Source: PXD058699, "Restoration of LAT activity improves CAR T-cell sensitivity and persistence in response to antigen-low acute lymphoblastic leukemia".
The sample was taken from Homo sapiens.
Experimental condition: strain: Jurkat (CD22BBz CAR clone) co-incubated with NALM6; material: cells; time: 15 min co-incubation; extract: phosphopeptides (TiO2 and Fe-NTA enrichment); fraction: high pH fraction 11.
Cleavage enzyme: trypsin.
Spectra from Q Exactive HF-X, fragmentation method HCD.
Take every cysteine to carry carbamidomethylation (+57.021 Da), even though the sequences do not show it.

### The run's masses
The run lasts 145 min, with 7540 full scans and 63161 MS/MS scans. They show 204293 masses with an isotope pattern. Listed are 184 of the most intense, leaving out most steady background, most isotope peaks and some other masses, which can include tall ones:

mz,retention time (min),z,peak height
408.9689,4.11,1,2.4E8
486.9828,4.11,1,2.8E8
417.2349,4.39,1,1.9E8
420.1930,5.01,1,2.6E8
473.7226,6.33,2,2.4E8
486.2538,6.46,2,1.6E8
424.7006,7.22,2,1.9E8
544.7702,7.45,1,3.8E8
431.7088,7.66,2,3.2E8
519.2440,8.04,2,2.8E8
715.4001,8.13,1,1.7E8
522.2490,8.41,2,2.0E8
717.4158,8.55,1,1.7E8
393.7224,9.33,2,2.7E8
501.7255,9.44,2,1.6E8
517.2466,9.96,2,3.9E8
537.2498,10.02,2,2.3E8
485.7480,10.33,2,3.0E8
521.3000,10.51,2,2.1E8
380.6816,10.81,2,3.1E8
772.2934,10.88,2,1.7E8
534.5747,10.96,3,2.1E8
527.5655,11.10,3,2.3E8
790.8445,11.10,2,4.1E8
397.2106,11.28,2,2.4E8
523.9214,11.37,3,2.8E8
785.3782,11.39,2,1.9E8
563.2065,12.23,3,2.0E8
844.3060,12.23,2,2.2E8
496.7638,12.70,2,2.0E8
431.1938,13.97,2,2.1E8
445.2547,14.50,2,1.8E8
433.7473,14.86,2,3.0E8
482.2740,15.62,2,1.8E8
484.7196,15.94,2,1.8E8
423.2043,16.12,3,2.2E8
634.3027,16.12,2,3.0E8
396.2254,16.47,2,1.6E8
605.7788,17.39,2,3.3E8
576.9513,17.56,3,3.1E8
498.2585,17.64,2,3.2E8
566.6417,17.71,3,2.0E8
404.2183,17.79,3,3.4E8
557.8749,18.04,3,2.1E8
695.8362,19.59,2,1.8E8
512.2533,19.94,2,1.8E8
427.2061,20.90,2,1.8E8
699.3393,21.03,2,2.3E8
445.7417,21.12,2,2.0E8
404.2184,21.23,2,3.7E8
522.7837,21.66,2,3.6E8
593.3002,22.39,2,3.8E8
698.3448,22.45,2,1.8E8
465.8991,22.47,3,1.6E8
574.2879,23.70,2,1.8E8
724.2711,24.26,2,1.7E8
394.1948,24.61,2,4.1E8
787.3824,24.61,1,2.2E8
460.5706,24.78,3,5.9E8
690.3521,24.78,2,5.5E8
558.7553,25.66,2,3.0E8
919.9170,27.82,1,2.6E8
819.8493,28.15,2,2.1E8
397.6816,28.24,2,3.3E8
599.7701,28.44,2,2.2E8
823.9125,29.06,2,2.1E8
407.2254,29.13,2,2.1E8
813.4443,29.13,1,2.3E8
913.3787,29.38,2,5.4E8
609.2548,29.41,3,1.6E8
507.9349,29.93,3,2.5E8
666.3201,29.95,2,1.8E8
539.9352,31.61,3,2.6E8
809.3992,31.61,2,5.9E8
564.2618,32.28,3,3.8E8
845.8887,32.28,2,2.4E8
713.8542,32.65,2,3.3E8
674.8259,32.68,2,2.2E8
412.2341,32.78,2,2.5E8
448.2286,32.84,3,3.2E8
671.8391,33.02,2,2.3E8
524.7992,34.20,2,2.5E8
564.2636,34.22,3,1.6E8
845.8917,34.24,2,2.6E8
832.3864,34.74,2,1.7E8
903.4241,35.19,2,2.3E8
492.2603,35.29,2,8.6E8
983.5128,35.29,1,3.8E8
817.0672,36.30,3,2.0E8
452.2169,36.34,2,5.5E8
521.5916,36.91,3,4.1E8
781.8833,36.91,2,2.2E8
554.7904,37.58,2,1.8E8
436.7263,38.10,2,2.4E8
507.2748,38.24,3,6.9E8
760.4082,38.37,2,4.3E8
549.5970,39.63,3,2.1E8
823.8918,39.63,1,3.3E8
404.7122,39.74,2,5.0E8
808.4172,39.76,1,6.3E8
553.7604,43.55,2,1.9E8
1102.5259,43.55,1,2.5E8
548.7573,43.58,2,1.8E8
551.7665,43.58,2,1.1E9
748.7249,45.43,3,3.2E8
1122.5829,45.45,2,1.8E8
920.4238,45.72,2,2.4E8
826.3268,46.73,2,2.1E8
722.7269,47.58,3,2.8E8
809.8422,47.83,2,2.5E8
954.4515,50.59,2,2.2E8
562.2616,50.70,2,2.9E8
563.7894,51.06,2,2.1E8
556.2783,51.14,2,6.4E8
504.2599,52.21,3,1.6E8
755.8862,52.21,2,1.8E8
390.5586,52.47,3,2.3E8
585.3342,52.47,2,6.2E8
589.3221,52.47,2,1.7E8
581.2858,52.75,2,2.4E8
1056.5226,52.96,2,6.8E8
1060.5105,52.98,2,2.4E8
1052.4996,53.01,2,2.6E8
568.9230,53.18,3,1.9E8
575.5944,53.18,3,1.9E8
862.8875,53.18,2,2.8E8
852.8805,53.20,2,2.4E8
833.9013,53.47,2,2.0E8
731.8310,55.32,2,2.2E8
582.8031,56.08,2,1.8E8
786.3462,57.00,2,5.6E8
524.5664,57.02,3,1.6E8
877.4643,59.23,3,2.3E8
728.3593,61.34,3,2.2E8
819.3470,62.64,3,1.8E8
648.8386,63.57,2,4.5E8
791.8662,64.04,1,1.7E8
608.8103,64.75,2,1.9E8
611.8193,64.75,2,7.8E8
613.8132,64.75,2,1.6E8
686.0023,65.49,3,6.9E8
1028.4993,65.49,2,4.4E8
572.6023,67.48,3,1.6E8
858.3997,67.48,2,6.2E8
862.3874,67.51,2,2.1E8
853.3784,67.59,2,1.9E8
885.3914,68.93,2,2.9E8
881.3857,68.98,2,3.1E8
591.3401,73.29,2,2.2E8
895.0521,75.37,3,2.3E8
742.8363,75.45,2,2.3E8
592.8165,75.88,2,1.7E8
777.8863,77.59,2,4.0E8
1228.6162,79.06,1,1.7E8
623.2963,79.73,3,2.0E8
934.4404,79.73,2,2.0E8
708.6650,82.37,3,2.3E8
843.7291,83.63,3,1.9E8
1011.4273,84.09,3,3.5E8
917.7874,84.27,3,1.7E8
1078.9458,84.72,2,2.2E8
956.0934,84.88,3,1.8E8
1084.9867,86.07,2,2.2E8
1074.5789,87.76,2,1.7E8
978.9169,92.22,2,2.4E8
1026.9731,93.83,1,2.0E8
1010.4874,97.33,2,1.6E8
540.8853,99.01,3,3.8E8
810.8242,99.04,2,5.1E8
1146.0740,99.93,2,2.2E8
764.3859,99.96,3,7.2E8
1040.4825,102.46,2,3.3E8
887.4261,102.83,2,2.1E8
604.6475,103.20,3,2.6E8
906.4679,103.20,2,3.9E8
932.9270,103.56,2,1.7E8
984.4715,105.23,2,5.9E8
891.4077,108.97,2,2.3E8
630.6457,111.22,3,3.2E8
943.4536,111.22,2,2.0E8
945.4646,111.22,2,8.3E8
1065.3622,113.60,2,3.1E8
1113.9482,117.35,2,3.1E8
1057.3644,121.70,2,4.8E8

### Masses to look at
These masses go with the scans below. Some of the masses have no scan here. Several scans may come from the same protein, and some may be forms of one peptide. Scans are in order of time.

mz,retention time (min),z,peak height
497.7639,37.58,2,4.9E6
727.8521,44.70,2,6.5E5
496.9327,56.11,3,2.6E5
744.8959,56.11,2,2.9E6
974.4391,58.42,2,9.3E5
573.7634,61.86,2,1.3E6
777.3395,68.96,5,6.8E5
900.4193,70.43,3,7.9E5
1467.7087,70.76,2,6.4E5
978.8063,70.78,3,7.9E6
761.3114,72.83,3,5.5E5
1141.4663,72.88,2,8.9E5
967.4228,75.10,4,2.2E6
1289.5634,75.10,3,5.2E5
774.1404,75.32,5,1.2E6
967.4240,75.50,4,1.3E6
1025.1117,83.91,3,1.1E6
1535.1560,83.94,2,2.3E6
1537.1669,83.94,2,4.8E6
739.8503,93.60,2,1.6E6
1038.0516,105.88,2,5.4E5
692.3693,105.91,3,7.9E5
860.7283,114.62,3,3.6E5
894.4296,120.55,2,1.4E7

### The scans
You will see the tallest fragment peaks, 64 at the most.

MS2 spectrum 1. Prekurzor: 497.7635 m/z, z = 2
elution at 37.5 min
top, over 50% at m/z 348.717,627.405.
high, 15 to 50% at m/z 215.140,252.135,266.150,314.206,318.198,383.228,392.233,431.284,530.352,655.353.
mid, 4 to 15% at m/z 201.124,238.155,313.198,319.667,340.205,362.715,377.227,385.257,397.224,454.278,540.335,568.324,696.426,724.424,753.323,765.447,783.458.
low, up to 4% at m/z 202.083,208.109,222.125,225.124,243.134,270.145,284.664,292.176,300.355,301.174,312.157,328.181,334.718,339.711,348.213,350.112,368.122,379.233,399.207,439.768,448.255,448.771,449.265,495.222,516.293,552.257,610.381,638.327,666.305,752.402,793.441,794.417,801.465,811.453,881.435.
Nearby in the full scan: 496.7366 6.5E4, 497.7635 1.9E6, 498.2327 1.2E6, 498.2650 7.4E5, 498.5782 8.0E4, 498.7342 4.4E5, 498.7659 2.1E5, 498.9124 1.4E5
Peak annotations: y2+ +HR[+6.0201] at 318.198 | y3+ +L at 431.284 | y4+ +V at 530.352 | y5+ +P at 627.405 | y5++ at 314.206 | y7+ +SS[+79.9663] at 881.435 | b2+ +LS at 201.124 | b3+ +S[+79.9663] at 368.122 | y2-NH3+ at 301.174 | y5-NH3+ at 610.381 | y6-H3PO4+ at 696.426 | y6-H3PO4++ at 348.717 | y7-H3PO4+ at 783.458 | y7-H3PO4++ at 392.233 | b3-H3PO4+ at 270.145 | b3-H2O+ at 350.112 | precursor-H3PO4++ at 448.771
Best hit: LSS[+79.9663]PVLHR[+6.0201] (99%)
Protein: Drebrin (DBN1, Q16643)

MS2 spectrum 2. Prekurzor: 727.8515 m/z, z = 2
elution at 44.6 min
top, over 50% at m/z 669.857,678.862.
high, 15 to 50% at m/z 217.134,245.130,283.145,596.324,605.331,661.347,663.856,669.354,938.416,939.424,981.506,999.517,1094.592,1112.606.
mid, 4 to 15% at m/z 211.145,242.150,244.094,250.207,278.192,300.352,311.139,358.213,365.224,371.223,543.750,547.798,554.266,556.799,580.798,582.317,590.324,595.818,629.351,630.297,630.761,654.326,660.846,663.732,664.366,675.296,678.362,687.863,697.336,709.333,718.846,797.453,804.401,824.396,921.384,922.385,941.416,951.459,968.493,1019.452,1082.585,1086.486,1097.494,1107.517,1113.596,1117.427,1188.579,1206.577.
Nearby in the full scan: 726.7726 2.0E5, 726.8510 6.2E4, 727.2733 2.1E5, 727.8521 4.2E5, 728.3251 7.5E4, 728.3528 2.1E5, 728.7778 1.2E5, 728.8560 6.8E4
Peak annotations: y2+ +VK[+4.0251] at 250.207 | y9+ at 1097.494 | y11++ +PI at 654.326 | b2+ +FP at 245.130 | b3+ +I at 358.213 | b6+ +SDD at 675.296 | b8+ +R[+6.0201]N at 951.459 | y7-H3PO4+ at 797.453 | y9-H3PO4+ at 999.517 | y10-H3PO4+ at 1112.606 | y10-H3PO4++ at 556.799 | y11-H3PO4++ at 605.331 | b10-H3PO4+ at 1107.517 | b10-H3PO4++ at 554.266 | b11-H3PO4+ at 1206.577 | a2+ at 217.134 | precursor-H3PO4++ at 678.862 | precursor-H2O++ at 718.846
Best hit: FPISDDR[+6.0201]NSS[+79.9663]VK[+4.0251] (65%); or FPISDDR[+6.0201]NS[+79.9663]SVK[+4.0251] (30%)
The doubt is over which residue is modified.
Protein: Kinesin-like protein KIF20B (KIF20B, Q96Q89)

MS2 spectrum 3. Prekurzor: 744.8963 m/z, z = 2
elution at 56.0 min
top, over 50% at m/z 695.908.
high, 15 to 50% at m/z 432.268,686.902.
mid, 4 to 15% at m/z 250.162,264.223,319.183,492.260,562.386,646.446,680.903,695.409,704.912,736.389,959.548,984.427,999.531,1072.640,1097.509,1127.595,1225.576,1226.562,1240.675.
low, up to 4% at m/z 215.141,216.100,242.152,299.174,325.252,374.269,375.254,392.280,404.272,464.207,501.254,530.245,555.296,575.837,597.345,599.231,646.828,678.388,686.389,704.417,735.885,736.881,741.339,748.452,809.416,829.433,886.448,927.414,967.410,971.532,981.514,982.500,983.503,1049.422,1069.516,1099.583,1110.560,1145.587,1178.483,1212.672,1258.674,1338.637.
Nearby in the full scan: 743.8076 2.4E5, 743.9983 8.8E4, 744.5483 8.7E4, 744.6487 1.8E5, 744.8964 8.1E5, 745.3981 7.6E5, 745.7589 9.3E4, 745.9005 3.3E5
Peak annotations: y2+ +LK[+4.0251] at 264.223 | y3+ +Q at 392.280 | y5+ +GL at 562.386 | y7+ +GE at 748.452 | y9+ +PN at 959.548 | y10+ +L at 1072.640 | b2+ +R[+6.0201]S at 250.162 | b4+ +S[+79.9663]L at 530.245 | b6+ +PN at 741.339 | b8+ +GE at 927.414 | b8++ at 464.207 | b9+ +G at 984.427 | b10+ +L at 1097.509 | b11+ +Q at 1225.576 | y3-H2O+ at 374.269 | y3-NH3+ at 375.254 | b3-H3PO4+ at 319.183 | b4-H3PO4+ at 432.268 | b8-H3PO4+ at 829.433 | b9-H3PO4+ at 886.448 | b9-NH3+ at 967.410 | b10-H3PO4+ at 999.531 | b11-H3PO4+ at 1127.595 | b12-H3PO4+ at 1240.675 | a10+ at 1069.516 | precursor-H3PO4++ at 695.908 | precursor-H2O++ at 735.885 | precursor-NH3++ at 736.389 | internal LQ at 242.152 | internal GLQ at 299.174
Best hit: R[+6.0201]SS[+79.9663]LPNGEGLQLK[+4.0251] (85%); or R[+6.0201]S[+79.9663]SLPNGEGLQLK[+4.0251] (10%)
The doubt is over which residue is modified.
Protein: Protein phosphatase 1H (PPM1H, Q9ULR3)

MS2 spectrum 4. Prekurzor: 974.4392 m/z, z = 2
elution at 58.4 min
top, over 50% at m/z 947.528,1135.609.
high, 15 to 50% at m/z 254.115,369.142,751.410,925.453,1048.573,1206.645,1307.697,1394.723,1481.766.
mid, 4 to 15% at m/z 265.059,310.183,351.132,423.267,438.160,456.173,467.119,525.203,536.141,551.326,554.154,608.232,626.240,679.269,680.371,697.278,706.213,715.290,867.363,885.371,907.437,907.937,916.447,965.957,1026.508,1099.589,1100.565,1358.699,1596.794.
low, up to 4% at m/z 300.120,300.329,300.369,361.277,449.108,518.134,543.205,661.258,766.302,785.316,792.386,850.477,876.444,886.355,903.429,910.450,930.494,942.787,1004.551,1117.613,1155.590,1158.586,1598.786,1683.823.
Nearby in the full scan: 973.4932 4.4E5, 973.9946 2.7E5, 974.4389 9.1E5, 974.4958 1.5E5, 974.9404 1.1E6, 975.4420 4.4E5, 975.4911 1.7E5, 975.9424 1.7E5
Peak annotations: y2+ +ER[+6.0201] at 310.183 | y3+ +I at 423.267 | y4+ +Q at 551.326 | y5+ +E at 680.371 | y6+ +A at 751.410 | y7+ +V at 850.477 | y8+ +P at 947.528 | y9+ +T at 1048.573 | y10+ +S at 1135.609 | y11+ +A at 1206.645 | y12+ +T at 1307.697 | y13+ +S at 1394.723 | y14+ +S at 1481.766 | y15+ +D at 1596.794 | y16+ +S at 1683.823 | b2+ +S[+79.9663]P at 265.059 | b4+ +SD at 467.119 | b5+ +S at 554.154 | y8-NH3+ at 930.494 | b3-H3PO4+ at 254.115 | b4-H3PO4+ at 369.142 | b4-H2O+ at 449.108 | b5-H3PO4+ at 456.173 | b5-H2O+ at 536.141 | b6-H3PO4+ at 543.205 | b8-H3PO4+ at 715.290 | precursor-H3PO4++ at 925.453 | internal PSD at 300.120
Best hit: S[+79.9663]PSDSSTASTPVAEQIER[+6.0201] (99%)
Protein: Drebrin (DBN1, Q16643)

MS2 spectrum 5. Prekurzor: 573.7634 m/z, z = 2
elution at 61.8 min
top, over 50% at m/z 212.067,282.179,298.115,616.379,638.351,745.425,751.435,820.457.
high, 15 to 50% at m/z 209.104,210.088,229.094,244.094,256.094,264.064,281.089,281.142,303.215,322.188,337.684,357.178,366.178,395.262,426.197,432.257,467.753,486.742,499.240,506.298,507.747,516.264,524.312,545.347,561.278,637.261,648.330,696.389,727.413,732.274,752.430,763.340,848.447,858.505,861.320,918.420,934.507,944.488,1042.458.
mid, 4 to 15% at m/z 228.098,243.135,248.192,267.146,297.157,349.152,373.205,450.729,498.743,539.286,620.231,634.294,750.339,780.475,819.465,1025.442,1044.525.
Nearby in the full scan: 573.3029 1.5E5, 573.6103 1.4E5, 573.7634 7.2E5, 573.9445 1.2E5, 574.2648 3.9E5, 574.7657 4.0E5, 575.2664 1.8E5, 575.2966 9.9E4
Peak annotations: y2+ +MK[+4.0251] at 282.179 | y3+ +L at 395.262 | y4+ +E at 524.312 | y5+ +N at 638.351 | y6+ +L at 751.435 | b2+ +NN at 229.094 | y4-H2O+ at 506.298 | y7-H3PO4+ at 820.457 | y8-H3PO4+ at 934.507 | y8-H3PO4++ at 467.753 | b2-NH3+ at 212.067 | b3-H3PO4+ at 298.115 | internal LNE at 357.178
Best hit: NNS[+79.9663]LNELMK[+4.0251] (99%)
Protein: Protein strawberry notch homolog 1 (SBNO1, A3KN83)

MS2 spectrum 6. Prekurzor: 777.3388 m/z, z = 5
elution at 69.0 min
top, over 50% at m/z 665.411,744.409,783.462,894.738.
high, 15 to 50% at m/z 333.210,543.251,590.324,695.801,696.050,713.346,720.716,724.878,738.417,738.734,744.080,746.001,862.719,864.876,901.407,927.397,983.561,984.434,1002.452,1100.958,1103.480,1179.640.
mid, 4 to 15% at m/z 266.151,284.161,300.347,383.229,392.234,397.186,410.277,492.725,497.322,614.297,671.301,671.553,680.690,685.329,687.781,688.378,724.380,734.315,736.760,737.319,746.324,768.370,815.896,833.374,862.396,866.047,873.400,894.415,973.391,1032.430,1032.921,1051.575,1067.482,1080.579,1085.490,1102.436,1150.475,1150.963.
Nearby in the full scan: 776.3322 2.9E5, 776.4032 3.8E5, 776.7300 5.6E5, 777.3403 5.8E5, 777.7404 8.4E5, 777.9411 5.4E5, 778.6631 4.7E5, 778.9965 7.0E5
Peak annotations: y7+ at 973.391 | y8+ +E at 1102.436 | y11++ +QEK[+4.0251] at 746.324 | y20+++ at 866.047 | y22+++ +PS at 927.397 | b4+ at 543.251 | b5+ +A at 614.297 | b6+ +A at 685.329 | b8+ +TD at 901.407 | b9+ +T at 1002.452 | b10+ +T at 1103.480 | y11-H2O++ at 737.319 | y16-H3PO4++ at 1032.430 | y17-H3PO4++ at 1100.958 | y18-H3PO4++ at 1150.475 | b7-H2O+ at 768.370 | b9-H2O+ at 984.434 | b9-H2O++ at 492.725 | b10-H2O+ at 1085.490 | internal PSV-H2O at 266.151 | internal PSV at 284.161 | internal PSVV at 383.229
Best hit: YELHAATDTTPSVVVHVCES[+79.9663]DQEK[+4.0251]EEEEEM[+15.9949]ER[+6.0201] (80%)
Protein: Calcipressin-1 (RCAN1, P53805), if the peptide is right

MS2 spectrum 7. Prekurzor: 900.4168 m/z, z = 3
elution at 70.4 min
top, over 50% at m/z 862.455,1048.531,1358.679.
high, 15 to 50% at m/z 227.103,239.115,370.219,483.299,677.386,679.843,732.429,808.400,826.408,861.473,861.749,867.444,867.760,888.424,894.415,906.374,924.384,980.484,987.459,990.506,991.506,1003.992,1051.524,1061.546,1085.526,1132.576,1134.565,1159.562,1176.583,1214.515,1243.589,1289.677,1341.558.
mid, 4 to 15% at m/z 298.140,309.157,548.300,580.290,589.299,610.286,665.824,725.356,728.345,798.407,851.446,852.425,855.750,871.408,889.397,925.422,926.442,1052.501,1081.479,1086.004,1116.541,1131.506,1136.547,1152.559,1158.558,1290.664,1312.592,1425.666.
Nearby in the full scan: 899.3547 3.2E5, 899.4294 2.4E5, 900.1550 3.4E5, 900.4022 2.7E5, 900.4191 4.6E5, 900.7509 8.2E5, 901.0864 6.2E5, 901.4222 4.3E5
Peak annotations: y5+ at 548.300 | y7+ +AL at 732.429 | y8+ +E at 861.473 | y9+ +E at 990.506 | y10+ +A at 1061.546 | y11+ +A at 1132.576 | y13+ +PE at 1358.679 | y13++ at 679.843 | b2+ +TH at 239.115 | b11+ at 1341.558 | b11-H3PO4+ at 1243.589 | precursor-H3PO4+++ at 867.760 | precursor-H2O+++ at 894.415 | internal PEA at 298.140 | y9+ M+1 at 991.506
Best hit: THT[+79.9663]DSSEK[+4.0251]ELEPEAAEEALENGPK[+4.0251] (30%); or THTDS[+79.9663]SEK[+4.0251]ELEPEAAEEALENGPK[+4.0251] (25%); or THTDSS[+79.9663]EK[+4.0251]ELEPEAAEEALENGPK[+4.0251] (20%); or T[+79.9663]HTDSSEK[+4.0251]ELEPEAAEEALENGPK[+4.0251] (10%)
The doubt is over which residue is modified.
Protein: Golgi resident protein GCP60 (ACBD3, Q9H3P7)

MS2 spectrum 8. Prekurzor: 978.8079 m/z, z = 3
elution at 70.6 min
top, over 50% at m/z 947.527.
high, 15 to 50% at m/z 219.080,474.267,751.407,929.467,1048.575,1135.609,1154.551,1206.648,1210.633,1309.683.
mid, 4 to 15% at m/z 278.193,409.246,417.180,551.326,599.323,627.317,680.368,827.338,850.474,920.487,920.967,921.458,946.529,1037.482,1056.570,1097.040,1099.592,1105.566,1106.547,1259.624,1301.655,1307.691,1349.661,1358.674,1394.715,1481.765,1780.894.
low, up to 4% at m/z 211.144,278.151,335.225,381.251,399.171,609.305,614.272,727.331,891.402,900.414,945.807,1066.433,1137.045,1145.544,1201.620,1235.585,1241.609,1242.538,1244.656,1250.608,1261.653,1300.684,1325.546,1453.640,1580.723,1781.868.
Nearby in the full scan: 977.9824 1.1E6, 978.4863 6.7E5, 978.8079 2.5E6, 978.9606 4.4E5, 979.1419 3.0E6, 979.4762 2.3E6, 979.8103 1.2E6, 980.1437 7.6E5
Compared with scan 4, this peptide measures about 986.54 Da heavier. The peaks in common include scan 4's y7+, y8+, y9+, y10+, y11+, y12+, y13+ and y14+. Shifted by that mass: scan 4's b4+ to 1453.640 (b13+ here).
Peak annotations: y4+ at 551.326 | y5+ +E at 680.368 | y6+ +A at 751.407 | y7+ +V at 850.474 | y8+ +P at 947.527 | y8++ at 474.267 | y9+ +T at 1048.575 | y10+ +S at 1135.609 | y11+ +A at 1206.648 | y12+ +T at 1307.691 | y13+ +S at 1394.715 | y14+ +S at 1481.765 | y17+ +PSD at 1780.894 | y23++ at 1259.624 | y25++ +PT at 1358.674 | b2+ +M[+15.9949]A at 219.080 | b4+ +PT at 417.180 | b6+ +PI at 627.317 | b10+ at 1154.551 | b13+ +PSD at 1453.640 | b13++ at 727.331 | b17++ at 900.414 | y21-H3PO4++ at 1105.566 | y21-H2O++ at 1145.544 | y23-H3PO4++ at 1210.633 | y23-H2O++ at 1250.608 | y25-H3PO4++ at 1309.683 | y25-H2O++ at 1349.661 | b4-H2O+ at 399.171 | b6-H2O+ at 609.305 | b10-H3PO4+ at 1056.570 | b17-H2O++ at 891.402 | a6+ at 599.323 | internal PI at 211.144 | internal PTPI at 409.246
Best hit: M[+15.9949]APTPIPTR[+6.0201]S[+79.9663]PSDSSTASTPVAEQIER[+6.0201] (55%); or M[+15.9949]APTPIPTR[+6.0201]SPS[+79.9663]DSSTASTPVAEQIER[+6.0201] (30%); or M[+15.9949]APTPIPT[+79.9663]R[+6.0201]SPSDSSTASTPVAEQIER[+6.0201] (15%)
The doubt is over which residue is modified.
Protein: Drebrin (DBN1, Q16643)

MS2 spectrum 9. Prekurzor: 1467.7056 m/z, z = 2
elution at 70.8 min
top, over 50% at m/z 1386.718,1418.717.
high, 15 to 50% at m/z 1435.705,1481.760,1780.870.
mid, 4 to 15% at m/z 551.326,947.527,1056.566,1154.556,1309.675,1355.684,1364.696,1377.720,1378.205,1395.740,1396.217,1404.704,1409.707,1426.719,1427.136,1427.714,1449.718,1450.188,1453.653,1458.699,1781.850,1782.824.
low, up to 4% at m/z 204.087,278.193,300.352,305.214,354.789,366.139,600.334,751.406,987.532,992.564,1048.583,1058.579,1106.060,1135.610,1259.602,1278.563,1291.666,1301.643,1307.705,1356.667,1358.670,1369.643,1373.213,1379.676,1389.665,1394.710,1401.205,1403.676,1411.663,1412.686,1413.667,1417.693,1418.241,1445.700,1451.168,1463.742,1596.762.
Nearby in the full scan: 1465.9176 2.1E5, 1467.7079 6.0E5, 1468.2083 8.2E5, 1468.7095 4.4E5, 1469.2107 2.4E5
Relative to scan 4, the neutral mass is about 986.53 Da heavier. Recurring here: that scan's y4+, y6+, y8+, y9+, y10+, y12+, y13+ and y14+. Shifted by that mass: that scan's b4+ to 1453.653 (b13+ here).
Peak annotations: y4+ at 551.326 | y6+ +AE at 751.406 | y8+ +PV at 947.527 | y9+ +T at 1048.583 | y10+ +S at 1135.610 | y12+ +TA at 1307.705 | y13+ +S at 1394.710 | y14+ +S at 1481.760 | y17+ +PSD at 1780.870 | y25++ at 1358.670 | b9+ at 987.532 | b13+ at 1453.653 | y14-H2O+ at 1463.742 | y24-NH3++ at 1301.643 | y25-H3PO4++ at 1309.675 | b10-H3PO4+ at 1056.566 | b13-H3PO4+ at 1355.684 | precursor-H3PO4++ at 1418.717 | precursor-CH4SO++ at 1435.705 | precursor-H2O++ at 1458.699
Best hit: M[+15.9949]APTPIPTR[+6.0201]S[+79.9663]PSDSSTASTPVAEQIER[+6.0201] (95%)
Protein: Drebrin (DBN1, Q16643)

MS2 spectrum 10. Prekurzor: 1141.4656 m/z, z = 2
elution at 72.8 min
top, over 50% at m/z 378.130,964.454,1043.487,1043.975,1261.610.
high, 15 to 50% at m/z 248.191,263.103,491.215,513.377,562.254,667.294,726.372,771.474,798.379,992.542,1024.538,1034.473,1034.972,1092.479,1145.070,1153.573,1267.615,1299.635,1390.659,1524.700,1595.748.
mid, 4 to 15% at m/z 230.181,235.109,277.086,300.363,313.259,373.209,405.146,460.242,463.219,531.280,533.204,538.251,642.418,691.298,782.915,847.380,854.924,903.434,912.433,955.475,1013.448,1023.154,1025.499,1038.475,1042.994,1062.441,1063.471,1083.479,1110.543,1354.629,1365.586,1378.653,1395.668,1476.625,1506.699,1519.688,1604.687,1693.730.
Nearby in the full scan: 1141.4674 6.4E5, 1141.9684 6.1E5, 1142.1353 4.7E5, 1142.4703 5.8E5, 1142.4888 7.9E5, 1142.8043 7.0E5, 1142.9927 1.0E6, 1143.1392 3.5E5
Peak annotations: y2+ +R[+6.0201]K[+4.0251] at 313.259 | y4+ +SL at 513.377 | y5+ +E at 642.418 | b2+ +DF at 263.103 | b3+ +D at 378.130 | b4+ +I at 491.215 | b5+ +A at 562.254 | b6+ +E at 691.298 | b9+ +QNE at 1062.441 | y11-H3PO4+ at 1365.586 | y14-H3PO4+ at 1693.730 | y14-H3PO4++ at 847.380 | y17-H3PO4++ at 1034.972 | a2+ at 235.109 | a4+ at 463.219 | precursor-H3PO4++ at 1092.479
Best hit: DFDIAEQNES[+79.9663]S[+79.9663]DEESLR[+6.0201]K[+4.0251] (99%)
Protein: DnaJ homolog subfamily C member 1 (DNAJC1, Q96KC8)

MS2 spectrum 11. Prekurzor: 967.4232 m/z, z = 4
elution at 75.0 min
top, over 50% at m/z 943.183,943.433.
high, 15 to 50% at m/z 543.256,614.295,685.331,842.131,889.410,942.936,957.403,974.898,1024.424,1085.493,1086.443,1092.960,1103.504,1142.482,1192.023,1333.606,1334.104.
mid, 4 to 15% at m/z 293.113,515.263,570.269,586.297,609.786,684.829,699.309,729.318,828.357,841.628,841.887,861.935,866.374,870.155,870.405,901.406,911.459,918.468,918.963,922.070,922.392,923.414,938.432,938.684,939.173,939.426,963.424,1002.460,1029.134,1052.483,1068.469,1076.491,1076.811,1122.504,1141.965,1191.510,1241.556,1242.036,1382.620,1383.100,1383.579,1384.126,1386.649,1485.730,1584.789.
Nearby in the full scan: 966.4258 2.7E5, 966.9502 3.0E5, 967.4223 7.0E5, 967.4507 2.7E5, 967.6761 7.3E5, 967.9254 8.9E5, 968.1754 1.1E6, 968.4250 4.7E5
Peak annotations: y4+ at 570.269 | y5+ +E at 699.309 | y6+ +E at 828.357 | y7+ +E at 957.403 | y8+ +E at 1086.443 | y9++ +K[+4.0251] at 609.786 | y17++ at 1141.965 | y22+++ at 922.070 | b2+ +YE at 293.113 | b4+ +LH at 543.256 | b5+ +A at 614.295 | b6+ +A at 685.331 | b8+ +TD at 901.406 | b9+ +T at 1002.460 | b10+ +T at 1103.504 | b13+ +PSV at 1386.649 | b14+ +V at 1485.730 | b15+ +V at 1584.789 | y11-H2O++ at 729.318 | y15-H3PO4++ at 974.898 | y16-H3PO4++ at 1024.424 | y17-H3PO4++ at 1092.960 | y18-H3PO4++ at 1142.482 | y19-H3PO4++ at 1192.023 | y20-H3PO4++ at 1241.556 | y22-H3PO4++ at 1333.606 | y23-H3PO4++ at 1384.126 | b10-H2O+ at 1085.493 | b13-H2O++ at 684.829 | b24-NH3++ at 1382.620 | a4+ at 515.263 | a5+ at 586.297 | precursor-H3PO4++++ at 942.936 | precursor-H3PO4++++ M+1 at 943.183 | precursor-H3PO4++++ M+2 at 943.433 | y22-H3PO4++ M+1 at 1334.104
Best hit: YELHAATDTTPSVVVHVCES[+79.9663]DQEK[+4.0251]EEEEEMER[+6.0201] (99%)
Protein: Calcipressin-1 (RCAN1, P53805)

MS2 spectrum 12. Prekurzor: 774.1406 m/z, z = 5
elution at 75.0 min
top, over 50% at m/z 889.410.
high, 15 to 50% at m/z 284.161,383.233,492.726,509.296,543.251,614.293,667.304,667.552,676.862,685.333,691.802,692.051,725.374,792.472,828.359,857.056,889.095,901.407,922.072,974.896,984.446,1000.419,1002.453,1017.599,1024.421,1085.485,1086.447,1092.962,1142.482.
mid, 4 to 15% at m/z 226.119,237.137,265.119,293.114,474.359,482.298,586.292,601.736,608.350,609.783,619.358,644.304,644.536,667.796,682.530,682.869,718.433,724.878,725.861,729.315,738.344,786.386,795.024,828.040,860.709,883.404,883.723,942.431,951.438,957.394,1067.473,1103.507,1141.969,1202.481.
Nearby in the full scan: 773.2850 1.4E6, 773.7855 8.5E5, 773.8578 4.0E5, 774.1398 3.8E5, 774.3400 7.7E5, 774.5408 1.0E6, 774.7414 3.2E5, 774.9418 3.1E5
The same neutral mass as scan 11, in a different charge state and at about the same time. Shared peaks include that scan's b9+, b10+, y6+, y7+, y8+, y9++, y17++ and y22+++.
Peak annotations: y6+ at 828.359 | y7+ +E at 957.394 | y8+ +E at 1086.447 | y9++ +K[+4.0251] at 609.783 | y11++ +QE at 738.344 | y17++ at 1141.969 | y20+++ +VVV at 860.709 | y22+++ +PS at 922.072 | b2+ +YE at 293.114 | b4+ +LH at 543.251 | b5+ +A at 614.293 | b6+ +A at 685.333 | b7+ +T at 786.386 | b8+ +D at 901.407 | b9+ +T at 1002.453 | b10+ +T at 1103.507 | b12++ +PS at 644.304 | b23+++ at 883.723 | y11-H2O++ at 729.315 | y15-H3PO4++ at 974.896 | y16-H3PO4++ at 1024.421 | y17-H3PO4++ at 1092.962 | y18-H3PO4++ at 1142.482 | b8-H2O+ at 883.404 | b9-H2O+ at 984.446 | b9-H2O++ at 492.726 | b10-H2O+ at 1085.485 | a2+ at 265.119 | internal VH at 237.137 | internal PSV at 284.161 | internal PSVV at 383.233 | internal PSVVV at 482.298 | internal PSVVVH at 619.358
Best hit: YELHAATDTTPSVVVHVCES[+79.9663]DQEK[+4.0251]EEEEEMER[+6.0201] (99%)
Protein: Calcipressin-1 (RCAN1, P53805)

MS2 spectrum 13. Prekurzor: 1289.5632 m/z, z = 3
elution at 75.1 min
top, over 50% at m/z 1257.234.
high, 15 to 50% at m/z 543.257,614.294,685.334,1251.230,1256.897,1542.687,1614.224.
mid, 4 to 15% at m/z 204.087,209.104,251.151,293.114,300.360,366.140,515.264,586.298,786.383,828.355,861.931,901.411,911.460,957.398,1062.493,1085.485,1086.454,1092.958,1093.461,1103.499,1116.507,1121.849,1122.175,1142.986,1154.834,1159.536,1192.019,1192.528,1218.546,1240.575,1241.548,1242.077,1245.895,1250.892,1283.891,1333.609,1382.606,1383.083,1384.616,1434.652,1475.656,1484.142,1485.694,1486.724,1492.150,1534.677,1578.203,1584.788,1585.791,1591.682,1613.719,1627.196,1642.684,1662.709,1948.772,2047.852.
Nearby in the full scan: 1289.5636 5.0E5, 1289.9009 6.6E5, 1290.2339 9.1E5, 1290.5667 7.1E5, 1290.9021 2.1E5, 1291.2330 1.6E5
The same neutral mass as scan 12, at another charge and at about the same time. Shared peaks include that scan's b5+, b6+, b7+, b8+, b10+, y6+, y7+ and y8+.
Peak annotations: y6+ at 828.355 | y7+ +E at 957.398 | y8+ +E at 1086.454 | y9+ +K[+4.0251] at 1218.546 | y11+ +QE at 1475.656 | y22++ at 1382.606 | y26++ at 1591.682 | y27++ +A at 1627.196 | y28++ +A at 1662.709 | b2+ +YE at 293.114 | b4+ +LH at 543.257 | b5+ +A at 614.294 | b6+ +A at 685.334 | b7+ +T at 786.383 | b8+ +D at 901.411 | b10+ +TT at 1103.499 | b14+ at 1485.694 | b15+ +V at 1584.788 | y15-H3PO4+ at 1948.772 | y16-H3PO4+ at 2047.852 | y17-H3PO4++ at 1092.958 | y19-H3PO4++ at 1192.019 | y20-H3PO4++ at 1241.548 | y22-H3PO4++ at 1333.609 | y24-H3PO4++ at 1434.652 | y25-H3PO4++ at 1492.150 | y26-H3PO4++ at 1542.687 | y27-H3PO4++ at 1578.203 | y28-H3PO4++ at 1613.719 | b10-H2O+ at 1085.485 | a4+ at 515.264 | a5+ at 586.298 | precursor-H3PO4+++ at 1256.897 | precursor-NH3+++ at 1283.891 | internal HA at 209.104 | internal LH at 251.151 | y17-H3PO4++ M+1 at 1093.461 | y19-H3PO4++ M+1 at 1192.528 | precursor-H3PO4+++ M+1 at 1257.234 | b15+ M+1 at 1585.791 | y28-H3PO4++ M+1 at 1614.224
Best hit: YELHAATDTTPSVVVHVCES[+79.9663]DQEK[+4.0251]EEEEEMER[+6.0201] (99%)
Protein: Calcipressin-1 (RCAN1, P53805)

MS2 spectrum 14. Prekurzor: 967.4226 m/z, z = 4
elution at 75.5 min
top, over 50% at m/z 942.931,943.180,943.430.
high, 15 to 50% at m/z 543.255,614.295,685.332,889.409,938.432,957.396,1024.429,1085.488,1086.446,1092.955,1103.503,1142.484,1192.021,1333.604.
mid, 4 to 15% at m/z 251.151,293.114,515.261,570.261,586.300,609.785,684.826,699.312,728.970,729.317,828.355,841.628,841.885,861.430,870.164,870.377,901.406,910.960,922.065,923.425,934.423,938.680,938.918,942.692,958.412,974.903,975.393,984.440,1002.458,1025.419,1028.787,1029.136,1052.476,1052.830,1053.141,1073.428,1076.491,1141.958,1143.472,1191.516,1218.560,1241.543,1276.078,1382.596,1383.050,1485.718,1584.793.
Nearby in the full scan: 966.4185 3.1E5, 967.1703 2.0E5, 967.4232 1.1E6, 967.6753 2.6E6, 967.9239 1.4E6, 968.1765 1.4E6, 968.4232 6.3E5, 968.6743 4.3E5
The same precursor as scan 11 and at about the same time. Shared peaks include scan 11's y4+, y5+, y6+, y7+, y8+, y9++, y17++ and y22+++.
Peak annotations: y4+ at 570.261 | y5+ +E at 699.312 | y6+ +E at 828.355 | y7+ +E at 957.396 | y8+ +E at 1086.446 | y9+ +K[+4.0251] at 1218.560 | y9++ at 609.785 | y16++ at 1073.428 | y17++ +H at 1141.958 | y22++ at 1382.596 | y22+++ at 922.065 | b2+ +YE at 293.114 | b4+ +LH at 543.255 | b5+ +A at 614.295 | b6+ +A at 685.332 | b8+ +TD at 901.406 | b9+ +T at 1002.458 | b10+ +T at 1103.503 | b14+ at 1485.718 | b15+ +V at 1584.793 | b16++ +H at 861.430 | b17++ +V at 910.960 | y11-H2O++ at 729.317 | y15-H3PO4++ at 974.903 | y16-H3PO4++ at 1024.429 | y17-H3PO4++ at 1092.955 | y18-H3PO4++ at 1142.484 | y19-H3PO4++ at 1192.021 | y22-H3PO4++ at 1333.604 | b9-H2O+ at 984.440 | b10-H2O+ at 1085.488 | b13-H2O++ at 684.826 | b23-H3PO4++ at 1276.078 | a4+ at 515.261 | a5+ at 586.300 | precursor-H3PO4++++ at 942.931 | internal LH at 251.151 | precursor-H3PO4++++ M+1 at 943.180 | precursor-H3PO4++++ M+2 at 943.430
Best hit: YELHAATDTTPSVVVHVCES[+79.9663]DQEK[+4.0251]EEEEEMER[+6.0201] (99%)
Protein: Calcipressin-1 (RCAN1, P53805)

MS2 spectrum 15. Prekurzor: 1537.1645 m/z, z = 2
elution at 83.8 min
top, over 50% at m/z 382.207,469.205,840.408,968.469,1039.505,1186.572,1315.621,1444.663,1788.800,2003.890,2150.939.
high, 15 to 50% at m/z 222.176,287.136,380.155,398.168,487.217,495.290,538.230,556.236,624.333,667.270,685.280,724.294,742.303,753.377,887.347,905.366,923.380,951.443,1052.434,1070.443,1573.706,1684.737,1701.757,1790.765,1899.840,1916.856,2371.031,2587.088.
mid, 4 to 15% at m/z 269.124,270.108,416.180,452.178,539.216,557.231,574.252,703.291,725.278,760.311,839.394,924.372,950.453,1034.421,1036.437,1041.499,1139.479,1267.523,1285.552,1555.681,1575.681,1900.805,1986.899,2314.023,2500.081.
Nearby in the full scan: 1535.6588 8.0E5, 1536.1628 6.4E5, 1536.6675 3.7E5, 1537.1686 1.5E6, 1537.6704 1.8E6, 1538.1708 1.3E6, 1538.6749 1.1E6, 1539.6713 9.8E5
Peak annotations: y2+ +AK[+4.0251] at 222.176 | y3+ +C at 382.207 | y4+ +L at 495.290 | y5+ +E at 624.333 | y6+ +E at 753.377 | y7+ +S at 840.408 | y8+ +Q at 968.469 | y9+ +A at 1039.505 | y10+ +F at 1186.572 | y11+ +E at 1315.621 | y12+ +E at 1444.663 | y13+ +E at 1573.706 | y14+ +Q at 1701.757 | y15+ +S at 1788.800 | y16+ +Q at 1916.856 | y17+ +S at 2003.890 | y18+ +F at 2150.939 | y19+ +Y at 2314.023 | y20+ +G at 2371.031 | y21+ +E at 2500.081 | y22+ +S at 2587.088 | b4+ at 416.180 | b5+ +A at 487.217 | b6+ +S at 574.252 | b7+ +E at 703.291 | b8+ +G at 760.311 | b9+ +Y at 923.380 | b10+ +F at 1070.443 | b12+ +SQ at 1285.552 | y8-H2O+ at 950.453 | y8-NH3+ at 951.443 | y13-H2O+ at 1555.681 | y14-NH3+ at 1684.737 | y16-NH3+ at 1899.840 | b3-H2O+ at 270.108 | b4-H2O+ at 398.168 | b5-H2O+ at 469.205 | b6-H2O+ at 556.236 | b7-H2O+ at 685.280 | b8-H2O+ at 742.303 | b9-H2O+ at 905.366 | b10-H2O+ at 1052.434 | b11-H2O+ at 1139.479 | b12-H2O+ at 1267.523 | internal GTQ-H2O at 269.124 | internal GTQ at 287.136
Best hit: EGTQASEGYFSQSQEEEFAQSEELCAK[+4.0251] (99%)
Protein: Drebrin (DBN1, Q16643)

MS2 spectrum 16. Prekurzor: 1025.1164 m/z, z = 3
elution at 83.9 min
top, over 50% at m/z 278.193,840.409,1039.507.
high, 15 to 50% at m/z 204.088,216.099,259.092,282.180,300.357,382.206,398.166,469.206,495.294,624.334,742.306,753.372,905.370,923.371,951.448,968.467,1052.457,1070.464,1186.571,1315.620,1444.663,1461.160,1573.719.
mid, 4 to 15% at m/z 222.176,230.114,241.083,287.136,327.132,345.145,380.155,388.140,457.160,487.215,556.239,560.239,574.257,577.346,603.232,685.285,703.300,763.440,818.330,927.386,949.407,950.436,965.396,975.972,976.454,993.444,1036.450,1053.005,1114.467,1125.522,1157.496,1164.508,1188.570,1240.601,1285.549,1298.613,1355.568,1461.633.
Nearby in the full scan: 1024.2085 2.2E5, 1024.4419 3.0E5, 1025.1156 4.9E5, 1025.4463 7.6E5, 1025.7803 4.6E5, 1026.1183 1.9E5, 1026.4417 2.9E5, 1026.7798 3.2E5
Same neutral mass as scan 15, at another charge and at about the same time. Recurring here: scan 15's y6+, y7+, y8+, y9+, y10+, y11+, y12+ and y13+.
Peak annotations: y2+ +AK[+4.0251] at 222.176 | y3+ +C at 382.206 | y4+ +L at 495.294 | y5+ +E at 624.334 | y6+ +E at 753.372 | y7+ +S at 840.409 | y8+ +Q at 968.467 | y9+ +A at 1039.507 | y10+ +F at 1186.571 | y11+ +E at 1315.620 | y12+ +E at 1444.663 | y13+ +E at 1573.719 | b5+ at 487.215 | b6+ +S at 574.257 | b7+ +E at 703.300 | b9+ +GY at 923.371 | b11+ +FS at 1157.496 | b12+ +Q at 1285.549 | y8-H2O+ at 950.436 | y8-NH3+ at 951.448 | y17-H2O++ at 993.444 | b4-H2O+ at 398.166 | b5-H2O+ at 469.206 | b6-H2O+ at 556.239 | b7-H2O+ at 685.285 | b8-H2O+ at 742.306 | b9-H2O+ at 905.370 | internal SQ at 216.099 | internal TQ at 230.114 | internal EE-H2O at 241.083 | internal EE at 259.092 | internal GTQ at 287.136 | internal SQE-H2O at 327.132 | internal SQE at 345.145
Best hit: EGTQASEGYFSQSQEEEFAQSEELCAK[+4.0251] (99%)
Protein: Drebrin (DBN1, Q16643)

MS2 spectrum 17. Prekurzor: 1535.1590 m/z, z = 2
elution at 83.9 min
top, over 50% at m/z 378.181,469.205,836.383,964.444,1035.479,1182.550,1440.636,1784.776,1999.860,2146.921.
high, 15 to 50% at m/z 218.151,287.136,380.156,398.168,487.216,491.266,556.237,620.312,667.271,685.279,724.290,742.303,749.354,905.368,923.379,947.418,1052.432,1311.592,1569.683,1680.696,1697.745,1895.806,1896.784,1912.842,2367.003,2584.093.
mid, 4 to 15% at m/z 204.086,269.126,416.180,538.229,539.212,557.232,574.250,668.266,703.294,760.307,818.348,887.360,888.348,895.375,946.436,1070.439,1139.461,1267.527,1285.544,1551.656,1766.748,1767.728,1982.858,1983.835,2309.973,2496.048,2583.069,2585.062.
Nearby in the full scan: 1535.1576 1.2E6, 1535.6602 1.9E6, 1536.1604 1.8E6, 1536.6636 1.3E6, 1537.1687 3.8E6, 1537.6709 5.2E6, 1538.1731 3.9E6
Compared with scan 15, this peptide measures about 4.01 Da lighter. Recurring here: scan 15's b4+, b5+, b6+, b7+, b8+, b9+, b10+ and b12+. Moved by the same mass: that scan's y4+ to 491.266, y5+ to 620.312, y6+ to 749.354, y7+ to 836.383, y8+ to 964.444.
Peak annotations: y2+ +AK at 218.151 | y3+ +C at 378.181 | y4+ +L at 491.266 | y5+ +E at 620.312 | y6+ +E at 749.354 | y7+ +S at 836.383 | y8+ +Q at 964.444 | y9+ +A at 1035.479 | y10+ +F at 1182.550 | y11+ +E at 1311.592 | y12+ +E at 1440.636 | y13+ +E at 1569.683 | y14+ +Q at 1697.745 | y15+ +S at 1784.776 | y16+ +Q at 1912.842 | y17+ +S at 1999.860 | y18+ +F at 2146.921 | y19+ +Y at 2309.973 | y20+ +G at 2367.003 | y21+ +E at 2496.048 | y22+ +S at 2583.069 | b4+ at 416.180 | b5+ +A at 487.216 | b6+ +S at 574.250 | b7+ +E at 703.294 | b8+ +G at 760.307 | b9+ +Y at 923.379 | b10+ +F at 1070.439 | b12+ +SQ at 1285.544 | y8-H2O+ at 946.436 | y8-NH3+ at 947.418 | y13-H2O+ at 1551.656 | y14-NH3+ at 1680.696 | y15-H2O+ at 1766.748 | y15-NH3+ at 1767.728 | y16-NH3+ at 1895.806 | y17-NH3+ at 1982.858 | b4-H2O+ at 398.168 | b5-H2O+ at 469.205 | b6-H2O+ at 556.237 | b7-H2O+ at 685.279 | b8-H2O+ at 742.303 | b9-H2O+ at 905.368 | b10-H2O+ at 1052.432 | b11-H2O+ at 1139.461 | b12-H2O+ at 1267.527 | internal GTQ-H2O at 269.126 | internal GTQ at 287.136 | y22+ M+1 at 2584.093
Best hit: EGTQASEGYFSQSQEEEFAQSEELCAK (99%)
Protein: Drebrin (DBN1, Q16643)

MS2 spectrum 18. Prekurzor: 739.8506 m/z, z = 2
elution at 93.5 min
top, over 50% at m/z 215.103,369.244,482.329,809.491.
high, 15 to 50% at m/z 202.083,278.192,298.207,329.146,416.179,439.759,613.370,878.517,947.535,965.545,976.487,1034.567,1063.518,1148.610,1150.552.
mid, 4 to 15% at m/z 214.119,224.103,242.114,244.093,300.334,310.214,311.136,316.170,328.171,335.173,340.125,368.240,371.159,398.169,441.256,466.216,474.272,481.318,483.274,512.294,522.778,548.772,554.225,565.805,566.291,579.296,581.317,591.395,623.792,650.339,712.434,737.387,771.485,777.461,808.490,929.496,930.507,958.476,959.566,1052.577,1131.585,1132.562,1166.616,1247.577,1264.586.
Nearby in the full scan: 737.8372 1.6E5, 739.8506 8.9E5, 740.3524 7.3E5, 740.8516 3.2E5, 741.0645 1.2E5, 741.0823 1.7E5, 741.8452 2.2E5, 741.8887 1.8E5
Peak annotations: y2+ +FK[+4.0251] at 298.207 | y3+ +A at 369.244 | y4+ +L at 482.329 | y5+ +M at 613.370 | y6+ +V at 712.434 | y7+ +P at 809.491 | y8+ +S[+79.9663] at 976.487 | y9+ +S at 1063.518 | y10+ +S at 1150.552 | y11+ +N at 1264.586 | b2+ +DV at 215.103 | b3+ +N at 329.146 | b4+ +S at 416.179 | y8-H3PO4+ at 878.517 | y8-H2O+ at 958.476 | y8-H3PO4++ at 439.759 | y9-H3PO4+ at 965.545 | y9-H3PO4++ at 483.274 | y10-H3PO4+ at 1052.577 | y11-H3PO4+ at 1166.616 | y11-NH3+ at 1247.577 | y11-H2O++ at 623.792 | b3-H2O+ at 311.136 | b4-H2O+ at 398.169 | internal NS at 202.083 | internal VN at 214.119 | internal MLA at 316.170 | internal PVM at 328.171 | internal PVML at 441.256 | internal PVMLA at 512.294
Best hit: DVNSSS[+79.9663]PVMLAFK[+4.0251] (99%)
Protein: Translin-associated protein X (TSNAX, Q99598)

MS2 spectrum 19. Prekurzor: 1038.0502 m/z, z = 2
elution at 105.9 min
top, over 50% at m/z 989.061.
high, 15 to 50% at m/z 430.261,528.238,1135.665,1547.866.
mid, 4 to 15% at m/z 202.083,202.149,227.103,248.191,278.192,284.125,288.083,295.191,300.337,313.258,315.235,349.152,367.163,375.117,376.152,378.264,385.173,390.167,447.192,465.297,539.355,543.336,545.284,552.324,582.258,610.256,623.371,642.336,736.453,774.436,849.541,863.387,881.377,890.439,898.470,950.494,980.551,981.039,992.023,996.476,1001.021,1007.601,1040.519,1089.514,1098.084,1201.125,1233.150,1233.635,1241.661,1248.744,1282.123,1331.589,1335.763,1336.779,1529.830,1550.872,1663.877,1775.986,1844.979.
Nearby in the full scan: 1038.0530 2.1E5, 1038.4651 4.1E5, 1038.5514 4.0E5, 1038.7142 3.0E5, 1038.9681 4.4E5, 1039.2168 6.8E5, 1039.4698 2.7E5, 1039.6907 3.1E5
Peak annotations: y3+ +GSK[+4.0251] at 295.191 | y5+ +GL at 465.297 | y6+ +S at 552.324 | y7+ +A at 623.371 | y8+ +L at 736.453 | y9+ +L at 849.541 | y11+ +SA at 1007.601 | y12+ +Q at 1135.665 | y13+ +I at 1248.744 | y14+ +S at 1335.763 | y16+ +PD at 1547.866 | y16++ at 774.436 | y18+ +ID at 1775.986 | b4+ at 528.238 | y16-H2O+ at 1529.830 | y19-H3PO4+ at 1844.979 | b2-H3PO4+ at 202.149 | b3-H3PO4+ at 315.235 | b4-H3PO4+ at 430.261 | b6-H3PO4+ at 642.336 | b12-H3PO4+ at 1241.661 | precursor-H3PO4++ at 989.061
Best hit: K[+4.0251]S[+79.9663]IDPDSIQSALLASGLGSK[+4.0251] (99%)
Protein: Protein strawberry notch homolog 1 (SBNO1, A3KN83)

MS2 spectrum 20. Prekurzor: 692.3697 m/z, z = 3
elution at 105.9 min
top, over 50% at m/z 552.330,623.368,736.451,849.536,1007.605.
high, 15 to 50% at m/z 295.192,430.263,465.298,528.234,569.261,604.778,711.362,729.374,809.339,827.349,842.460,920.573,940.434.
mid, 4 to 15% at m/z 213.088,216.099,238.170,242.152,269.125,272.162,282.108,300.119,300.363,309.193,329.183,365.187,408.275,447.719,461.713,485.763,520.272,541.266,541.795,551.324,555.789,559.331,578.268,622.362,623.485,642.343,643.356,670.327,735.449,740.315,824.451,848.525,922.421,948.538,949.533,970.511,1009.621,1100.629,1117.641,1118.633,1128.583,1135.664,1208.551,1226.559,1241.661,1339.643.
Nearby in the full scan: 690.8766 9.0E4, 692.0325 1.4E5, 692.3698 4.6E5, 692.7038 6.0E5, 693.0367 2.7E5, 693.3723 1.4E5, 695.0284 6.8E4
The same neutral mass as scan 19, in a different charge state and at about the same time. The peaks in common include scan 19's y3+, y5+, y6+, y7+, y8+, y9+, y11+ and y12+.
Peak annotations: y2+ +SK[+4.0251] at 238.170 | y3+ +G at 295.192 | y4+ +L at 408.275 | y5+ +G at 465.298 | y6+ +S at 552.330 | y7+ +A at 623.368 | y8+ +L at 736.451 | y9+ +L at 849.536 | y10+ +A at 920.573 | y11+ +S at 1007.605 | y12+ +Q at 1135.664 | b4+ at 528.234 | b6+ +PD at 740.315 | b7+ +S at 827.349 | b8+ +I at 940.434 | b10++ +QS at 578.268 | b11+ +A at 1226.559 | b12+ +L at 1339.643 | b12++ at 670.327 | y12-NH3+ at 1118.633 | y12-H2O++ at 559.331 | b4-H3PO4+ at 430.263 | b6-H3PO4+ at 642.343 | b7-H3PO4+ at 729.374 | b7-H2O+ at 809.339 | b7-H3PO4++ at 365.187 | b8-H3PO4+ at 842.460 | b8-H2O+ at 922.421 | b8-H2O++ at 461.713 | b9-H3PO4+ at 970.511 | b9-H3PO4++ at 485.763 | b10-H2O++ at 569.261 | b11-H3PO4+ at 1128.583 | b11-H2O+ at 1208.551 | b11-H2O++ at 604.778 | b12-H3PO4+ at 1241.661 | internal DP at 213.088 | internal QS at 216.099 | internal IQ at 242.152 | internal SAL at 272.162 | internal PDS-H2O at 282.108 | internal PDS at 300.119 | internal SIQ at 329.183 | internal PDSIQ at 541.266
Best hit: K[+4.0251]S[+79.9663]IDPDSIQSALLASGLGSK[+4.0251] (99%)
Protein: Protein strawberry notch homolog 1 (SBNO1, A3KN83)

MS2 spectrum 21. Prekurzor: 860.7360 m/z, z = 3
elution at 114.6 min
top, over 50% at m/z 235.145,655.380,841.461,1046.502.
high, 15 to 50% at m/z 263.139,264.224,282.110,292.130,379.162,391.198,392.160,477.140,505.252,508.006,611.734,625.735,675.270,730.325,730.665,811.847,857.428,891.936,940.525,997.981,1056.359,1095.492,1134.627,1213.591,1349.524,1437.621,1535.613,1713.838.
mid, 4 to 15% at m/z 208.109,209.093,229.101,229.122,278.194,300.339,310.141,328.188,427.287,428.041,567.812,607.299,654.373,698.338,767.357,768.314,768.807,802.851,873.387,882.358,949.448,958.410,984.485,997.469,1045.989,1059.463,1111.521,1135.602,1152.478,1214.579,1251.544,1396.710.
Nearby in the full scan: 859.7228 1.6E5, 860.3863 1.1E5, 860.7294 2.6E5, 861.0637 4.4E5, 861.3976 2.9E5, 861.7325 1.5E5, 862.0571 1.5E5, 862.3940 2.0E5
Peak annotations: y2+ +LK[+4.0251] at 264.224 | y3+ +Y at 427.287 | y5+ +PM at 655.380 | y5++ at 328.188 | y6+ +W at 841.461 | y7+ +V at 940.525 | y9+ +GH at 1134.627 | y9++ at 567.812 | y11+ +FD at 1396.710 | y14+ +PGY at 1713.838 | y14++ at 857.428 | y18++ at 1095.492 | y18+++ at 730.665 | b2+ +VY at 263.139 | b3+ +Q at 391.198 | y15-H3PO4++ at 891.936 | y16-H3PO4++ at 949.448 | y17-H3PO4++ at 997.981 | y18-H3PO4++ at 1046.502 | a2+ at 235.145 | internal PM at 229.101 | internal YQ at 292.130 | internal PPD at 310.141 | internal PPDS[+79.9663] at 477.140 | internal PMYL at 505.252
Best hit: VYQPPDS[+79.9663]PGYFDGHVWPMYLK[+4.0251] (90%)
Protein: Nicotinamide riboside kinase 1 (NMRK1, Q9NWW6)

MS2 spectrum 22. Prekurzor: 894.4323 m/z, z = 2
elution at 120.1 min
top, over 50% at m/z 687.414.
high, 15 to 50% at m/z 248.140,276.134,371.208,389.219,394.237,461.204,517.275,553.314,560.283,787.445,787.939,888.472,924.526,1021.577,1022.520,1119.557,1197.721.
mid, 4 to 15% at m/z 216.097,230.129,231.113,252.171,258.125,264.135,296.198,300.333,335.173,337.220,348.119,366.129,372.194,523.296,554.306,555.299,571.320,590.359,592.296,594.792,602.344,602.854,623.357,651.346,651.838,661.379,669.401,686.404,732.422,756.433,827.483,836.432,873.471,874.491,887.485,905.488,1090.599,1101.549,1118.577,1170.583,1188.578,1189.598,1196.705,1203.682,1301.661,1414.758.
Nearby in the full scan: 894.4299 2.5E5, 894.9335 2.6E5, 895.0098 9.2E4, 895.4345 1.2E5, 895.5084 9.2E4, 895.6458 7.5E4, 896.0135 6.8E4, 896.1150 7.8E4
Peak annotations: y2+ +WK[+4.0251] at 337.220 | y3+ +G at 394.237 | y5+ +PV at 590.359 | y6+ +P at 687.414 | y10+ at 1119.557 | y10++ at 560.283 | b2+ +QF at 276.134 | b3+ +L at 389.219 | y7-H3PO4+ at 756.433 | y8-H3PO4+ at 827.483 | y9-H3PO4+ at 924.526 | y10-H3PO4+ at 1021.577 | y10-H2O+ at 1101.549 | y11-H3PO4+ at 1188.578 | y11-H3PO4++ at 594.792 | y12-H3PO4+ at 1301.661 | y13-H3PO4+ at 1414.758 | b2-H2O+ at 258.125 | b3-H2O+ at 371.208 | b3-NH3+ at 372.194 | b5-H3PO4+ at 571.320 | a2+ at 248.140
Best hit: QFLIS[+79.9663]PPAS[+79.9663]PPVGWK[+4.0251] (99%)
Protein: Calcipressin-1 (RCAN1, P53805) (or a close relative)

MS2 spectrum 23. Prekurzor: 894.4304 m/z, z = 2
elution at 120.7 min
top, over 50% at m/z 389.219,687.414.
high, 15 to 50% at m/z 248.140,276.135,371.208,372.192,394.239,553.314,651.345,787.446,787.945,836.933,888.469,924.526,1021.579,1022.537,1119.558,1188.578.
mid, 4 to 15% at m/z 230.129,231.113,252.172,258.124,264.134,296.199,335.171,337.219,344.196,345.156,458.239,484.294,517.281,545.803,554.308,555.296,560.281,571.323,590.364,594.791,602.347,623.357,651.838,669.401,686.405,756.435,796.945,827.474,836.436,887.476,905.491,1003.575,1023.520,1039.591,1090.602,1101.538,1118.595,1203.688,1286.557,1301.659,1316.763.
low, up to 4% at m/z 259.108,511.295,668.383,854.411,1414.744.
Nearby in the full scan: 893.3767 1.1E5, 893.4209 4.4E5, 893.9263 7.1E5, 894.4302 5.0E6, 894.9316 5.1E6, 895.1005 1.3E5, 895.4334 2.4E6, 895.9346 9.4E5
The same precursor as scan 22. Shared peaks include scan 22's b2+, b3+, y2+, y3+, y5+, y6+, y10+ and y10++.
Peak annotations: y2+ +WK[+4.0251] at 337.219 | y3+ +G at 394.239 | y5+ +PV at 590.364 | y6+ +P at 687.414 | y7+ +S[+79.9663] at 854.411 | y10+ +PPA at 1119.558 | y10++ at 560.281 | y11+ +S[+79.9663] at 1286.557 | b2+ +QF at 276.135 | b3+ +L at 389.219 | y7-H3PO4+ at 756.435 | y8-H3PO4+ at 827.474 | y9-H3PO4+ at 924.526 | y10-H3PO4+ at 1021.579 | y10-H2O+ at 1101.538 | y10-H3PO4++ at 511.295 | y11-H3PO4+ at 1188.578 | y11-H3PO4++ at 594.791 | y12-H3PO4+ at 1301.659 | y13-H3PO4+ at 1414.744 | b2-H2O+ at 258.124 | b2-NH3+ at 259.108 | b3-H2O+ at 371.208 | b3-NH3+ at 372.192 | b4-H2O+ at 484.294 | b5-H3PO4+ at 571.323 | b6-H3PO4+ at 668.383 | a2+ at 248.140
Best hit: QFLIS[+79.9663]PPAS[+79.9663]PPVGWK[+4.0251] (99%)
Protein: Calcipressin-1 (RCAN1, P53805) (or a close relative)

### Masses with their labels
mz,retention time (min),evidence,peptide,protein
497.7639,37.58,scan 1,LSS[+79.9663]PVLHR[+6.0201],DBN1
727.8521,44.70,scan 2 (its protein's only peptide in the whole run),FPISDDR[+6.0201]NSS[+79.9663]VK[+4.0251] (site uncertain),KIF20B (rests on one peptide)
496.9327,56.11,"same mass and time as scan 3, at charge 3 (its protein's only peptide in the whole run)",R[+6.0201]SS[+79.9663]LPNGEGLQLK[+4.0251] (site uncertain),PPM1H (rests on one peptide)
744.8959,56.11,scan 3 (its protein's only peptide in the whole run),R[+6.0201]SS[+79.9663]LPNGEGLQLK[+4.0251] (site uncertain),PPM1H (rests on one peptide)
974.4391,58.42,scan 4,S[+79.9663]PSDSSTASTPVAEQIER[+6.0201],DBN1
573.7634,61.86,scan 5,NNS[+79.9663]LNELMK[+4.0251],SBNO1
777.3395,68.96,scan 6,YELHAATDTTPSVVVHVCES[+79.9663]DQEK[+4.0251]EEEEEM[+15.9949]ER[+6.0201] (uncertain),"RCAN1, if the peptide is right"
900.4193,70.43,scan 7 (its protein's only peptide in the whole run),THT[+79.9663]DSSEK[+4.0251]ELEPEAAEEALENGPK[+4.0251] (site uncertain),ACBD3 (rests on one peptide)
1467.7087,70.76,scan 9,M[+15.9949]APTPIPTR[+6.0201]S[+79.9663]PSDSSTASTPVAEQIER[+6.0201],DBN1
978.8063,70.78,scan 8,M[+15.9949]APTPIPTR[+6.0201]S[+79.9663]PSDSSTASTPVAEQIER[+6.0201] (site uncertain),DBN1
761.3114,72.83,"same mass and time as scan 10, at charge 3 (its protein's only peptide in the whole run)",DFDIAEQNES[+79.9663]S[+79.9663]DEESLR[+6.0201]K[+4.0251],DNAJC1 (rests on one peptide)
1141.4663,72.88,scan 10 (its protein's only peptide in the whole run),DFDIAEQNES[+79.9663]S[+79.9663]DEESLR[+6.0201]K[+4.0251],DNAJC1 (rests on one peptide)
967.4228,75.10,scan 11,YELHAATDTTPSVVVHVCES[+79.9663]DQEK[+4.0251]EEEEEMER[+6.0201],RCAN1
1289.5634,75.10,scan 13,YELHAATDTTPSVVVHVCES[+79.9663]DQEK[+4.0251]EEEEEMER[+6.0201],RCAN1
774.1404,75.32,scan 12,YELHAATDTTPSVVVHVCES[+79.9663]DQEK[+4.0251]EEEEEMER[+6.0201],RCAN1
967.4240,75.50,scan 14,YELHAATDTTPSVVVHVCES[+79.9663]DQEK[+4.0251]EEEEEMER[+6.0201],RCAN1
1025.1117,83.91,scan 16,EGTQASEGYFSQSQEEEFAQSEELCAK[+4.0251],DBN1
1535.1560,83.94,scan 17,EGTQASEGYFSQSQEEEFAQSEELCAK,DBN1
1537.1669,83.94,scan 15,EGTQASEGYFSQSQEEEFAQSEELCAK[+4.0251],DBN1
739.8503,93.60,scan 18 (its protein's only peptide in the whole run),DVNSSS[+79.9663]PVMLAFK[+4.0251],TSNAX (rests on one peptide)
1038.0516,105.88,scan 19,K[+4.0251]S[+79.9663]IDPDSIQSALLASGLGSK[+4.0251],SBNO1
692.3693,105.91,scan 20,K[+4.0251]S[+79.9663]IDPDSIQSALLASGLGSK[+4.0251],SBNO1
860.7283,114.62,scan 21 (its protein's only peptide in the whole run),VYQPPDS[+79.9663]PGYFDGHVWPMYLK[+4.0251],NMRK1 (rests on one peptide)
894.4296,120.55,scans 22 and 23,QFLIS[+79.9663]PPAS[+79.9663]PPVGWK[+4.0251],RCAN1 (or a close relative)

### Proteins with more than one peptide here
- Scans 1, 4, 8, 9, 15, 16 and 17: 4 peptides of Drebrin (DBN1, Q16643). These scans cover residues 140-147, 328-354 and 589-615 of its 649 residues.
- Scans 5, 19 and 20: 2 peptides of Protein strawberry notch homolog 1 (SBNO1, A3KN83). These scans cover residues 160-168 and 793-812 of its 1393 residues.
- Scans 11, 12, 13, 14, 22 and 23: 2 peptides of Calcipressin-1 (RCAN1, P53805). These scans cover residues 159-173 and 199-230 of its 252 residues. 1 of the peptides could also come from a close relative. Scan 6 may belong here too.